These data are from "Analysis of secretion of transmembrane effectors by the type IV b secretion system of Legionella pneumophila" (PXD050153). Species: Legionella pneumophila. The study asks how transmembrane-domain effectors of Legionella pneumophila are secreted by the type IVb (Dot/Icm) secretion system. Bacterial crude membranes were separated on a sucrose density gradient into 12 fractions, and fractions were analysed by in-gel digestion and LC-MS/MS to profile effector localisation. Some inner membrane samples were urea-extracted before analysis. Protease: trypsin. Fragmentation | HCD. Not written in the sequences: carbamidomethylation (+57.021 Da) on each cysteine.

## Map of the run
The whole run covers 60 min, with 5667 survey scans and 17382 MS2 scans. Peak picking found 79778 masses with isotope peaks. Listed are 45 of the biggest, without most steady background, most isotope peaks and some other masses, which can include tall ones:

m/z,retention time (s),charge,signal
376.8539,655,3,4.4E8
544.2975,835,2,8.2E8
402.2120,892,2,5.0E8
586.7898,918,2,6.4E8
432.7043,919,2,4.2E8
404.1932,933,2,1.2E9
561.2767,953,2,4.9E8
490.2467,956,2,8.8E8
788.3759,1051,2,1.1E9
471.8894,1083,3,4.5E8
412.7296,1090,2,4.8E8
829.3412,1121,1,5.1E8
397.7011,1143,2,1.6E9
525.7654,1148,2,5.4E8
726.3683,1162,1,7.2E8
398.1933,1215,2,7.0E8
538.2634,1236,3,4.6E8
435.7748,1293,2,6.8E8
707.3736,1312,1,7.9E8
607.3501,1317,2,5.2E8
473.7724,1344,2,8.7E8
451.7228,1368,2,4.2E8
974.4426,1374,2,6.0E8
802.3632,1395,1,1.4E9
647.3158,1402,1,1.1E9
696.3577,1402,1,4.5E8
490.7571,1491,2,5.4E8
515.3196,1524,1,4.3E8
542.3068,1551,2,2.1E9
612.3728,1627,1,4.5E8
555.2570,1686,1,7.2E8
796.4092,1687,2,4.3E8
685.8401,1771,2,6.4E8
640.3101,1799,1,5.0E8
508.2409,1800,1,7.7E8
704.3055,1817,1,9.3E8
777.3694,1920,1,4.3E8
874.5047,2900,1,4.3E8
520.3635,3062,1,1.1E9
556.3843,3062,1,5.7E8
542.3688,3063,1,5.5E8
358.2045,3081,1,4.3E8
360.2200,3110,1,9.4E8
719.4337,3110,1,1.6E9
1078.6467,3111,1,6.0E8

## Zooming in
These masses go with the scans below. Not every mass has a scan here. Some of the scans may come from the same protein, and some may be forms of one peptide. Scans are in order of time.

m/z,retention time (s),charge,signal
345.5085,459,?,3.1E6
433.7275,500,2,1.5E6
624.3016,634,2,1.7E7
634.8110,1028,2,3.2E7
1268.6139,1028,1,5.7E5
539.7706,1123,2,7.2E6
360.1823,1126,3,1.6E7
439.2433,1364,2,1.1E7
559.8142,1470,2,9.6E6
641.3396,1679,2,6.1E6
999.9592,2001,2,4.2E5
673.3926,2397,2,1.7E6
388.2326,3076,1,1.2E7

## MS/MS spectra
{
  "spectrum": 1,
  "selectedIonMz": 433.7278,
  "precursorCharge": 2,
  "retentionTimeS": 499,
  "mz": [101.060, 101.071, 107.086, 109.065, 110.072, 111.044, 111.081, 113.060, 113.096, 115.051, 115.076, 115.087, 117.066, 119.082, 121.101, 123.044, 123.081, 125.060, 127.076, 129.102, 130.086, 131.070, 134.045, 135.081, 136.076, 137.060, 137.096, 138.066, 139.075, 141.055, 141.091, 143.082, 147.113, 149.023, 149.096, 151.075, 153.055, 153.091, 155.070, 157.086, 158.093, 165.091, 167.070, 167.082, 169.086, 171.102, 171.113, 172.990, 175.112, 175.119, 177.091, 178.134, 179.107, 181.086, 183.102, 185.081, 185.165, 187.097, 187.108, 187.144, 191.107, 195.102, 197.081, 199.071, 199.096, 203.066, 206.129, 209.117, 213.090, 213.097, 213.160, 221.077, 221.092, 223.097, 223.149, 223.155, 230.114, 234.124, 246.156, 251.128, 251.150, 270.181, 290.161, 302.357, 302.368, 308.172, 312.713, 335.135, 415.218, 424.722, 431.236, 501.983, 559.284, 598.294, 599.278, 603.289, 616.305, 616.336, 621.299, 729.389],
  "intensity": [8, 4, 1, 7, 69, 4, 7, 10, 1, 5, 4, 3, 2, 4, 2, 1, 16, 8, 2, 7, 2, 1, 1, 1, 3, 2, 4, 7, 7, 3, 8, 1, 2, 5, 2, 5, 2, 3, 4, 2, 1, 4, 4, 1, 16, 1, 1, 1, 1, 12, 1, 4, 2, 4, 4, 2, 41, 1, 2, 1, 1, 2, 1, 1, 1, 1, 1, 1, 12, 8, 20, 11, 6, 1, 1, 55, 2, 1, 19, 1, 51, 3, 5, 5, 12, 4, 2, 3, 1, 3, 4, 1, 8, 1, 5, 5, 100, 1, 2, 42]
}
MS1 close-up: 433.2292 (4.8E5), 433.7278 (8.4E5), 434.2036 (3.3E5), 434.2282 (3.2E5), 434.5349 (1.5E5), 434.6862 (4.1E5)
Fragment annotation: y1+ at 175.119, y2+ at 246.156, y5+ at 559.284, y6+ at 616.305, y7+ at 729.389, b2+ at 251.150, b3+ at 308.172, b6+ at 621.299, y1-NH3+ at 158.093, y6-H2O+ at 598.294, y6-NH3+ at 599.278, b3-H2O+ at 290.161, b6-H2O+ at 603.289, a2+ at 223.155, precursor-H2O++ at 424.722, LG internal at 171.113, H immonium at 110.072
ID: HLGPSEAR (confidence 0.98)
Protein: DotO (dotO, O54567)

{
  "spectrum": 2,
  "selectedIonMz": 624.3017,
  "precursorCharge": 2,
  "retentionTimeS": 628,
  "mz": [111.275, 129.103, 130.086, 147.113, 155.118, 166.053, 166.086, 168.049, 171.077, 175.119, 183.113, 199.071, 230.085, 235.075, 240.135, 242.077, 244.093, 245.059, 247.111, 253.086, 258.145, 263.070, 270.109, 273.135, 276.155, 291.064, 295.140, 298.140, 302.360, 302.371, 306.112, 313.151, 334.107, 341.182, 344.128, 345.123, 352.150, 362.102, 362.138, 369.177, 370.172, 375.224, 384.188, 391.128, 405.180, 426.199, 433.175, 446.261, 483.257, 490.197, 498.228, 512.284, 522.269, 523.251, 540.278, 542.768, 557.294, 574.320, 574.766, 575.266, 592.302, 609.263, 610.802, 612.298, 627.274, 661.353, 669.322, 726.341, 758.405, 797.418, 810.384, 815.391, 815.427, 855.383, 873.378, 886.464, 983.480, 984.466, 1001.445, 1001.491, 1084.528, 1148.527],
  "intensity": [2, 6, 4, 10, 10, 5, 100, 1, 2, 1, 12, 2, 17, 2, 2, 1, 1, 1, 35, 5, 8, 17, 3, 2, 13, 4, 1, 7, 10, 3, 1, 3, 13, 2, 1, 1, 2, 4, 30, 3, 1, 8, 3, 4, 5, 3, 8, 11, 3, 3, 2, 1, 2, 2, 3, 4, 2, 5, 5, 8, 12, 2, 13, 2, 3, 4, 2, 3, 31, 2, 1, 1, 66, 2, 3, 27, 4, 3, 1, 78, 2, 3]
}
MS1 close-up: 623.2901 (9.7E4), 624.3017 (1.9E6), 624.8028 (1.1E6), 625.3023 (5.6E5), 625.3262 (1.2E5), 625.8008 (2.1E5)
Fragment annotation: y1+ at 147.113, y2+ at 276.155, y3+ at 375.224, y4+ at 446.261, y5+ at 574.320, y6+ at 661.353, y7+ at 758.405, y8+ at 815.427, y9+ at 886.464, y10+ at 1001.491, y11+ at 1148.527, y11++ at 574.766, b2+ at 247.111, b3+ at 362.138, b4+ at 433.175, b5+ at 490.197, b9+ at 873.378, y1-H2O+ at 129.103, y1-NH3+ at 130.086, y2-H2O+ at 258.145, y5-NH3+ at 557.294, y8-H2O+ at 797.418, y10-H2O+ at 983.480, y10-NH3+ at 984.466, y11-CH4SO+ at 1084.528, y11-CH4SO++ at 542.768, b2-CH4SO+ at 183.113, b3-CH4SO+ at 298.140, b3-H2O+ at 344.128, b4-CH4SO+ at 369.177, b5-CH4SO+ at 426.199, b6-CH4SO+ at 523.251, a4+ at 405.180, precursor-CH4SO++ at 592.302, M[Oxidation]D-CO internal at 235.075, DAG internal at 244.093, M[Oxidation]D internal at 263.070, PSQ-H2O internal at 295.140, PSQ internal at 313.151, M[Oxidation]DA internal at 334.107, GPSQ internal at 370.172, PSQA internal at 384.188, M[Oxidation]DAG internal at 391.128, PSQAV internal at 483.257, PSQAVE internal at 612.298
ID: VM[Oxidation]DAGPSQAVEK (confidence 0.99)
Protein: DotO (dotO, O54567)

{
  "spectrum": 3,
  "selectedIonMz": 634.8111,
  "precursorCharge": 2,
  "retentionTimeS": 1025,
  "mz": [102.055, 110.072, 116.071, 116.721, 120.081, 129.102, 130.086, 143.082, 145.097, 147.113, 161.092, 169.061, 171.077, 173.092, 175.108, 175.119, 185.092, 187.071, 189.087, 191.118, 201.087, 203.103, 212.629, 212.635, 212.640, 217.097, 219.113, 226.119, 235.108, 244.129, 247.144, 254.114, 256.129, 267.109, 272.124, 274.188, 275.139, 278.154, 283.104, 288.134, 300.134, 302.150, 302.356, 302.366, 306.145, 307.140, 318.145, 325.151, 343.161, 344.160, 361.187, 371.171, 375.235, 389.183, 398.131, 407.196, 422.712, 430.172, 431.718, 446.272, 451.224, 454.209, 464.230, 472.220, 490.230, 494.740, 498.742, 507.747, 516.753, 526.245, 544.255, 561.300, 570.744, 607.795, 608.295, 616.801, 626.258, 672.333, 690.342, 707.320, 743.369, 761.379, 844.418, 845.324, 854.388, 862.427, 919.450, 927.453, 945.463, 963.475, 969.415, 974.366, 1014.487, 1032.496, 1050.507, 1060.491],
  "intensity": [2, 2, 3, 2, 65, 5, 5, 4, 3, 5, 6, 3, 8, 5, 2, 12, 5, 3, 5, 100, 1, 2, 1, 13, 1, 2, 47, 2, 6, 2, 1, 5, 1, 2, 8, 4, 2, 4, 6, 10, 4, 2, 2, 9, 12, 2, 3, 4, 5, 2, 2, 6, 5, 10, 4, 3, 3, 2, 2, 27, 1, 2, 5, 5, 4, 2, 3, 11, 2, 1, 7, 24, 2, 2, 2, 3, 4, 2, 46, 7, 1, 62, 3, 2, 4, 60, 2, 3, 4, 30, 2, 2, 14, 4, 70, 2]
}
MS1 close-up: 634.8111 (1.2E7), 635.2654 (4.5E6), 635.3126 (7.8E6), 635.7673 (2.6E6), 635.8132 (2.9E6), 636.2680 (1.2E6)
Fragment annotation: y1+ at 175.119, y2+ at 274.188, y3+ at 375.235, y4+ at 446.272, y5+ at 561.300, y6+ at 690.342, y7+ at 761.379, y8+ at 862.427, y8++ at 431.718, y9+ at 963.475, y10+ at 1050.507, b2+ at 219.113, b3+ at 306.145, b4+ at 407.196, y6-H2O+ at 672.333, y7-H2O+ at 743.369, y8-H2O+ at 844.418, y8-H2O++ at 422.712, y9-H2O+ at 945.463, y10-H2O+ at 1032.496, y10-H2O++ at 516.753, b3-H2O+ at 288.134, b4-H2O+ at 389.183, b5-H2O+ at 490.230, a2+ at 191.118, a3+ at 278.154, TA-CO internal at 145.097, ST-CO internal at 161.092, ST-H2O internal at 171.077, TA internal at 173.092, TT-CO internal at 175.108, TT-H2O internal at 185.092, DA internal at 187.071, ST internal at 189.087, AE internal at 201.087, TT internal at 203.103, FS-H2O internal at 217.097, FS internal at 235.108, E immonium at 102.055, F immonium at 120.081
ID: AFSTTAEDATVR (confidence 0.99)
Protein: DotO (dotO, O54567)

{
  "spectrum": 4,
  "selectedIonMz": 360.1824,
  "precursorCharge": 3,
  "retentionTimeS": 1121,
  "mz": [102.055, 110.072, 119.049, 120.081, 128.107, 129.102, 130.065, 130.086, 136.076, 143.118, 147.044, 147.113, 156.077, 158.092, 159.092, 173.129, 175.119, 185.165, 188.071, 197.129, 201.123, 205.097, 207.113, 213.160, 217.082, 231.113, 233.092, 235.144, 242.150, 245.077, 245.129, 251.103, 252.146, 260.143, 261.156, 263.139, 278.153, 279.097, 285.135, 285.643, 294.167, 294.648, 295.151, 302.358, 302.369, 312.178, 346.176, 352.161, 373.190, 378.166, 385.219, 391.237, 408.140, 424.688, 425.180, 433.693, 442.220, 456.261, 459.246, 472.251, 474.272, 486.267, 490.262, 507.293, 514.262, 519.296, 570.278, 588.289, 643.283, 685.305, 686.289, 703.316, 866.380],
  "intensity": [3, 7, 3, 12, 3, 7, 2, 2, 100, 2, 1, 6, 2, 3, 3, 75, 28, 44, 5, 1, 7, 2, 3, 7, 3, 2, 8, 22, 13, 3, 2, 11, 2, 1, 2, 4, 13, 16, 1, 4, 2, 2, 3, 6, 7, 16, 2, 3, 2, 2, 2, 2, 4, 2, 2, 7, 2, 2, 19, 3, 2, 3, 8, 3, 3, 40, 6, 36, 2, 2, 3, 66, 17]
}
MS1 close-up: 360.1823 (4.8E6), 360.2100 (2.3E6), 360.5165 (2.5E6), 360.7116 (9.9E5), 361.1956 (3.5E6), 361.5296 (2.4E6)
Fragment annotation: y1+ at 175.119, y2+ at 312.178, y3+ at 459.246, y4+ at 588.289, y4++ at 294.648, y5+ at 703.316, y5++ at 352.161, y6+ at 866.380, y6++ at 433.693, b2+ at 213.160, y1-NH3+ at 158.092, y2-H2O+ at 294.167, y2-NH3+ at 295.151, y3-NH3+ at 442.220, y4-H2O+ at 570.278, y4-H2O++ at 285.643, y5-H2O+ at 685.305, y5-NH3+ at 686.289, y6-H2O++ at 424.688, y6-NH3++ at 425.180, a2+ at 185.165, DE-CO internal at 217.082, VY-CO internal at 235.144, DE internal at 245.077, YD-CO internal at 251.103, VY internal at 263.139, YD internal at 279.097, FH internal at 285.135, VYD internal at 378.166, YDE internal at 408.140, E immonium at 102.055, H immonium at 110.072, F immonium at 120.081, Y immonium at 136.076
ID: IVYDEFHR (confidence 0.99)
Protein: DotO (dotO, O54567)

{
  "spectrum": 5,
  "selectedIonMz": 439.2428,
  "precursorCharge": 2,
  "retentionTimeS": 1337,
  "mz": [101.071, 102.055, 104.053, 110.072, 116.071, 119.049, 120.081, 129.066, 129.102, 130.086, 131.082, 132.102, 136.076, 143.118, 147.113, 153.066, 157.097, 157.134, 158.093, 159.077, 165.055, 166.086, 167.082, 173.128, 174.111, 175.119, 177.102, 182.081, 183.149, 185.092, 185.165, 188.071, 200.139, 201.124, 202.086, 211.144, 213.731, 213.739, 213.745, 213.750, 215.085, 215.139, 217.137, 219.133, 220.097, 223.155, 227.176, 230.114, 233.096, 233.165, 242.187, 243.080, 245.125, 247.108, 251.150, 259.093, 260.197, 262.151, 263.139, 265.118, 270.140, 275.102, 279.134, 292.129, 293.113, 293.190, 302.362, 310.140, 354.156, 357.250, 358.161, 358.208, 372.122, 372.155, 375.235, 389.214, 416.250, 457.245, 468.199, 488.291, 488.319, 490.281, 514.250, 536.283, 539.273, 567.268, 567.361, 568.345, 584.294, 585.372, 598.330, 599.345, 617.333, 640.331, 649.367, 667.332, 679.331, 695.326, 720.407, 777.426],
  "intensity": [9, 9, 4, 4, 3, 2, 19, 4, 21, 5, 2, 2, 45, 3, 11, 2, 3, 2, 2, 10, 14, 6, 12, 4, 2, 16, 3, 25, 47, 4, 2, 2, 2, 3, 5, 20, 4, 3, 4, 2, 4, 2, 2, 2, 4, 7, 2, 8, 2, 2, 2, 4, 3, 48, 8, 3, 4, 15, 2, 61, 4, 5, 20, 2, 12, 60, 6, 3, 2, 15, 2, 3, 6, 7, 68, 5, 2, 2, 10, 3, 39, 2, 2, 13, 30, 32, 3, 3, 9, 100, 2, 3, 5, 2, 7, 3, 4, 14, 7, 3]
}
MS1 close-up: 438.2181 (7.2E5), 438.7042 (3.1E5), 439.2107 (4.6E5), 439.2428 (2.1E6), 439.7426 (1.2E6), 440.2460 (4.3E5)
Fragment annotation: y1+ at 175.119, y2+ at 262.151, y3+ at 375.235, y4+ at 488.319, y5+ at 585.372, y5++ at 293.190, b2+ at 293.113, y1-NH3+ at 158.093, y2-NH3+ at 245.125, y3-NH3+ at 358.208, y5-H2O+ at 567.361, y5-NH3+ at 568.345, b2-H2O+ at 275.102, b3-H2O+ at 372.155, a1+ at 102.055, a2+ at 265.118, LS-CO internal at 173.128, PI-CO internal at 183.149, LS internal at 201.124, PI internal at 211.144, IL internal at 227.176, Y immonium at 136.076
ID: EYPILSR (confidence 0.85); else something unlisted (confidence 0.15)
Protein: DotO (dotO, O54567)

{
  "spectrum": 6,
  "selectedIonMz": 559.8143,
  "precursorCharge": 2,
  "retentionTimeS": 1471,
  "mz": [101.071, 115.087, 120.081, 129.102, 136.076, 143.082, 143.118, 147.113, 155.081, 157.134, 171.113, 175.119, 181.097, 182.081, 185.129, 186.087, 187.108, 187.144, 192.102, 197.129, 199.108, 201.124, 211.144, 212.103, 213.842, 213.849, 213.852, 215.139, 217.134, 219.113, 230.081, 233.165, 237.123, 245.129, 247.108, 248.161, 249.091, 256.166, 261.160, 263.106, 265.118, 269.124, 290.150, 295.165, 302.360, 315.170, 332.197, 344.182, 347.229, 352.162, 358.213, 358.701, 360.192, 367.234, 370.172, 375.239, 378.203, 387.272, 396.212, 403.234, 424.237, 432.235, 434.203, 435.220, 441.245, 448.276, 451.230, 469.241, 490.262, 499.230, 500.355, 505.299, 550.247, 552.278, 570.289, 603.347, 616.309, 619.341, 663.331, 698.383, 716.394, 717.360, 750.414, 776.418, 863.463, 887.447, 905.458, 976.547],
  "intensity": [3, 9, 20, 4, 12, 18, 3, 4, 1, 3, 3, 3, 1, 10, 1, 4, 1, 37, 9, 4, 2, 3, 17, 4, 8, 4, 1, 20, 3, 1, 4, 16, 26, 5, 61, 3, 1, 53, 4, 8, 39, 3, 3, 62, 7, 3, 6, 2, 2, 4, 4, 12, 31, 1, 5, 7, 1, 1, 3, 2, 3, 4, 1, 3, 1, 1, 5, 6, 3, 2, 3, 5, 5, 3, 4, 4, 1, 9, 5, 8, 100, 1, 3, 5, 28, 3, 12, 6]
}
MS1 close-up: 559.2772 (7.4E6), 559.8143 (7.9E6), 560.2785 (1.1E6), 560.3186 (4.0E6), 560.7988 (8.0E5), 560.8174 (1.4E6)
Fragment annotation: y1+ at 147.113, y2+ at 248.161, y3+ at 347.229, y4+ at 448.276, y5+ at 505.299, y6+ at 619.341, y7+ at 716.394, y7++ at 358.701, y8+ at 863.463, y8++ at 432.235, y9+ at 976.547, b2+ at 143.082, b3+ at 256.166, b4+ at 403.234, y1-H2O+ at 129.102, y7-H2O+ at 698.383, a2+ at 115.087, a4+ at 375.239, PNG internal at 269.124, ALF internal at 332.197, LFP internal at 358.213, PNGT internal at 370.172, PNGTV internal at 469.241, PNGTVT internal at 570.289, F immonium at 120.081
ID: AALFPNGTVTK (confidence 0.99)
Protein: DotO (dotO, O54567)

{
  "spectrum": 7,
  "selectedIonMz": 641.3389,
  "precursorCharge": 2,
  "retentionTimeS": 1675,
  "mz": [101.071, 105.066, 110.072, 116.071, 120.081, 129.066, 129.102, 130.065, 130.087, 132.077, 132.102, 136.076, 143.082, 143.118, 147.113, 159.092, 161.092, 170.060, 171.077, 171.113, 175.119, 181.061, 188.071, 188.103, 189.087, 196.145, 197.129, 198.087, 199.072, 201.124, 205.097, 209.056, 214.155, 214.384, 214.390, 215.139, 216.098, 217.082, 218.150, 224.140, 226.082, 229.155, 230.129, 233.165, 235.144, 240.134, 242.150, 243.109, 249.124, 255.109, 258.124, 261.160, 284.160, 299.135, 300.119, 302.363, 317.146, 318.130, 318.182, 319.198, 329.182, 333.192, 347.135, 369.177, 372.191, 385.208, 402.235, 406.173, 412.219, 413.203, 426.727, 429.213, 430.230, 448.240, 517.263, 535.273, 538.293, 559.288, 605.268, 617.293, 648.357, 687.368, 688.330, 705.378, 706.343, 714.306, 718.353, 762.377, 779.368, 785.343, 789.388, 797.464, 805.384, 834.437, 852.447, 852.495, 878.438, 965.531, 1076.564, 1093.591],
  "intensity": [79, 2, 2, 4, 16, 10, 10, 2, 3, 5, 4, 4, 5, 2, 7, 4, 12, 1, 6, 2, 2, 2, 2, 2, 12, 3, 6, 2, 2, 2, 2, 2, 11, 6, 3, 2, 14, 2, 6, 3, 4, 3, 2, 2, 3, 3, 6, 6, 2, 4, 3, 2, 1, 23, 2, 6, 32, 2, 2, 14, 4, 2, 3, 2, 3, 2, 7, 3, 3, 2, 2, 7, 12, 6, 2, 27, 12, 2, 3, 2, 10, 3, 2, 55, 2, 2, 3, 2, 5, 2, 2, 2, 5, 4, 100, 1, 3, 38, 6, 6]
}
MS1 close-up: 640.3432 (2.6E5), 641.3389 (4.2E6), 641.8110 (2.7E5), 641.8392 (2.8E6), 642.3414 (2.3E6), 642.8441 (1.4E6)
Fragment annotation: y1+ at 147.113, y2+ at 218.150, y3+ at 319.198, y4+ at 448.240, y5+ at 535.273, y6+ at 648.357, y7+ at 705.378, y8+ at 852.447, y8++ at 426.727, y9+ at 965.531, y10+ at 1093.591, b2+ at 189.087, b3+ at 317.146, b4+ at 430.230, b8+ at 834.437, y1-H2O+ at 129.102, y1-NH3+ at 130.087, y2-NH3+ at 201.124, y5-H2O+ at 517.263, y7-H2O+ at 687.368, y10-NH3+ at 1076.564, y10-H2O++ at 538.293, b2-H2O+ at 171.077, b3-H2O+ at 299.135, b3-NH3+ at 300.119, b4-H2O+ at 412.219, b4-NH3+ at 413.203, b5-H2O+ at 559.288, b6-NH3+ at 617.293, a2+ at 161.092, a4+ at 402.235, GL-CO internal at 143.118, GL internal at 171.113, SQ-CO internal at 188.103, SQ-H2O internal at 198.087, SE-H2O internal at 199.072, FG internal at 205.097, QI-CO internal at 214.155, SQ internal at 216.098, SE internal at 217.082, IF-CO internal at 233.165, QI internal at 242.150, IF internal at 261.160, SET internal at 318.130, IFG internal at 318.182, SQI internal at 329.182, Q immonium at 101.071, F immonium at 120.081
ID: TSQIFGLSETAK (confidence 0.99)
Protein: DotO (dotO, O54567)

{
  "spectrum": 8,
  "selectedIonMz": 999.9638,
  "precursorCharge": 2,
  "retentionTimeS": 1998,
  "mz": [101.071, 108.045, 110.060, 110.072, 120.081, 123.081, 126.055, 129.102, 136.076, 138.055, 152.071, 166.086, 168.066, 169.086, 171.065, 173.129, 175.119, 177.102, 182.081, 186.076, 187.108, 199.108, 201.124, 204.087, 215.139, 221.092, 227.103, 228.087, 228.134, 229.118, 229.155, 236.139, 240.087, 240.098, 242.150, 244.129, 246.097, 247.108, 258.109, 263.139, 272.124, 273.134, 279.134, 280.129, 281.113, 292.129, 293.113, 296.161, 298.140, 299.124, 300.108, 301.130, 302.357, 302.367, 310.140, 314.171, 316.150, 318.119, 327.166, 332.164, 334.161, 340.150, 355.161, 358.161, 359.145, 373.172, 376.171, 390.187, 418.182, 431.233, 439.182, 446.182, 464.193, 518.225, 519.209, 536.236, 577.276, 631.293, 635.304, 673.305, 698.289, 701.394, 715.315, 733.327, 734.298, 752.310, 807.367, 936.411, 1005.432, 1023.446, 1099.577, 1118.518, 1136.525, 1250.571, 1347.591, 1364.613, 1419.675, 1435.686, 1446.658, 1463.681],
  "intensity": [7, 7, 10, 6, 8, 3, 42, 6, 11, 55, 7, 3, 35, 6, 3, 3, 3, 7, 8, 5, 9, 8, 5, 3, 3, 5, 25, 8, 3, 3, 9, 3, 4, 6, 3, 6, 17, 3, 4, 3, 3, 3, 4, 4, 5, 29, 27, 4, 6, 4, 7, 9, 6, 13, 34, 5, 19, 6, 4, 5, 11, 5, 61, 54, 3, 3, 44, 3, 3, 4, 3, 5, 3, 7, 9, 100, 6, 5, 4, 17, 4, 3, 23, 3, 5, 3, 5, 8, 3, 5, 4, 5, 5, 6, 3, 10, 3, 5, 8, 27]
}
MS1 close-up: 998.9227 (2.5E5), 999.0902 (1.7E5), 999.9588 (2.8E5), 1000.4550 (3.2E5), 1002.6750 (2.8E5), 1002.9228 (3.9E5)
Fragment annotation: y1+ at 182.081, y2+ at 310.140, y3+ at 439.182, y4+ at 536.236, y5+ at 635.304, b2+ at 301.130, b3+ at 464.193, b4+ at 577.276, b6+ at 807.367, b7+ at 936.411, b8+ at 1023.446, b9+ at 1136.525, b10+ at 1250.571, b11+ at 1364.613, b12+ at 1463.681, y2-H2O+ at 292.129, y2-NH3+ at 293.113, y4-H2O+ at 518.225, y4-NH3+ at 519.209, b3-H2O+ at 446.182, b8-H2O+ at 1005.432, b9-H2O+ at 1118.518, b11-NH3+ at 1347.591, b12-NH3+ at 1446.658, a2+ at 273.134, a12+ at 1435.686, PEQ internal at 355.161, Q immonium at 101.071, H immonium at 110.072, Y immonium at 136.076
ID: HYYLTEESLNNVPEQY (confidence 0.99)
Protein: DotO (dotO, O54567)

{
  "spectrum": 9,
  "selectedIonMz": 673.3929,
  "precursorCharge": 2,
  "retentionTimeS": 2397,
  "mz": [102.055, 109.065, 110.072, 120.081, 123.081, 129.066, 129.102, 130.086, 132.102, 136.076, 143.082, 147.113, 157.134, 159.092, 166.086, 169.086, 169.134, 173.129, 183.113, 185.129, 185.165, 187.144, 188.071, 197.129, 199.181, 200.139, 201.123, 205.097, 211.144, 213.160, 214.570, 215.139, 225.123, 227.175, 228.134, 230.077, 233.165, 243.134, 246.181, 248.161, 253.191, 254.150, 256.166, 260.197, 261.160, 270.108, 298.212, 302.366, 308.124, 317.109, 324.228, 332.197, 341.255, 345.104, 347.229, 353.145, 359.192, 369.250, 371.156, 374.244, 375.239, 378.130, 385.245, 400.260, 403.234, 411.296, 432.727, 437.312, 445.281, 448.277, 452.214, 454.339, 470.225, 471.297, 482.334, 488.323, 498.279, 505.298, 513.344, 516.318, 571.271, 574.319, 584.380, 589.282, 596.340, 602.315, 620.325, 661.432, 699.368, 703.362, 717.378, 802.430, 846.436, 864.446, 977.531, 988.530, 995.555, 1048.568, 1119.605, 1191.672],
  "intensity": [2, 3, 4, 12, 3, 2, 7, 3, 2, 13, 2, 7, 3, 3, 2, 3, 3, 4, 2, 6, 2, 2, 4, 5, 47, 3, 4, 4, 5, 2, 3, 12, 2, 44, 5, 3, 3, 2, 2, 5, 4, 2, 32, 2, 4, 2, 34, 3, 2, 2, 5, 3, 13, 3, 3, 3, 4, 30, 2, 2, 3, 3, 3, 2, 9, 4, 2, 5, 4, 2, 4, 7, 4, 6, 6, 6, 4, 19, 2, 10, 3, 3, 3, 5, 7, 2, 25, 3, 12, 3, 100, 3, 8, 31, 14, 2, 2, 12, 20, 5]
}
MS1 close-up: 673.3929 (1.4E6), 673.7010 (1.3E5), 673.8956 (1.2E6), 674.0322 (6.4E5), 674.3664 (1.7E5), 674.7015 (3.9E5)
Compared with scan 6, the neutral mass is about 227.16 Da heavier. Shared peaks include scan 6's y1+, y2+, y3+, y4+ and y5+.
Fragment annotation: y1+ at 147.113, y2+ at 248.161, y3+ at 347.229, y4+ at 448.277, y5+ at 505.298, y6+ at 620.325, y7+ at 717.378, y7++ at 359.192, y8+ at 864.446, y8++ at 432.727, y9+ at 977.531, y10+ at 1048.568, y11+ at 1119.605, b2+ at 227.175, b3+ at 298.212, b4+ at 369.250, b5+ at 482.334, y1-H2O+ at 129.102, y1-NH3+ at 130.086, y6-H2O+ at 602.315, y7-H2O+ at 699.368, y8-H2O+ at 846.436, a2+ at 199.181, a4+ at 341.255, a5+ at 454.339, AA internal at 143.082, LA-CO internal at 157.134, TV-CO internal at 173.129, TV-H2O internal at 183.113, LA internal at 185.129, TV internal at 201.123, LF-CO internal at 233.165, LAA internal at 256.166, LF internal at 261.160, PN[Deamidated]G internal at 270.108, ALF internal at 332.197, PN[Deamidated]GT internal at 371.156, AALF internal at 403.234, PN[Deamidated]GTV internal at 470.225, PN[Deamidated]GTVT internal at 571.271, F immonium at 120.081
ID: LLAALFPN[Deamidated]GTVTK (confidence 0.99)
Protein: DotO (dotO, O54567)

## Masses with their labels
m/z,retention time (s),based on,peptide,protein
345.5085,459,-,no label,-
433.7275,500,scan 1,HLGPSEAR,dotO
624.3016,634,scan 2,VM[Oxidation]DAGPSQAVEK,dotO
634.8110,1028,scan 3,AFSTTAEDATVR,dotO
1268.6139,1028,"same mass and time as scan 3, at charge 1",AFSTTAEDATVR,dotO
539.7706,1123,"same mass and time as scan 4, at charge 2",IVYDEFHR,dotO
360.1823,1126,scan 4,IVYDEFHR,dotO
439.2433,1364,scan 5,EYPILSR,dotO
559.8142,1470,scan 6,AALFPNGTVTK,dotO
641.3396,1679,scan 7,TSQIFGLSETAK,dotO
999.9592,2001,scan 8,HYYLTEESLNNVPEQY,dotO
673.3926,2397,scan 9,LLAALFPN[Deamidated]GTVTK,dotO
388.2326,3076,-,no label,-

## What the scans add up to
- Scans 1, 2, 3, 4, 5, 6, 7, 8 and 9: 9 peptides of DotO (dotO, O54567). These scans cover residues 716-722, 767-782, 800-807, 855-878, 921-932, 938-945 and 947-959 of its 1009 residues.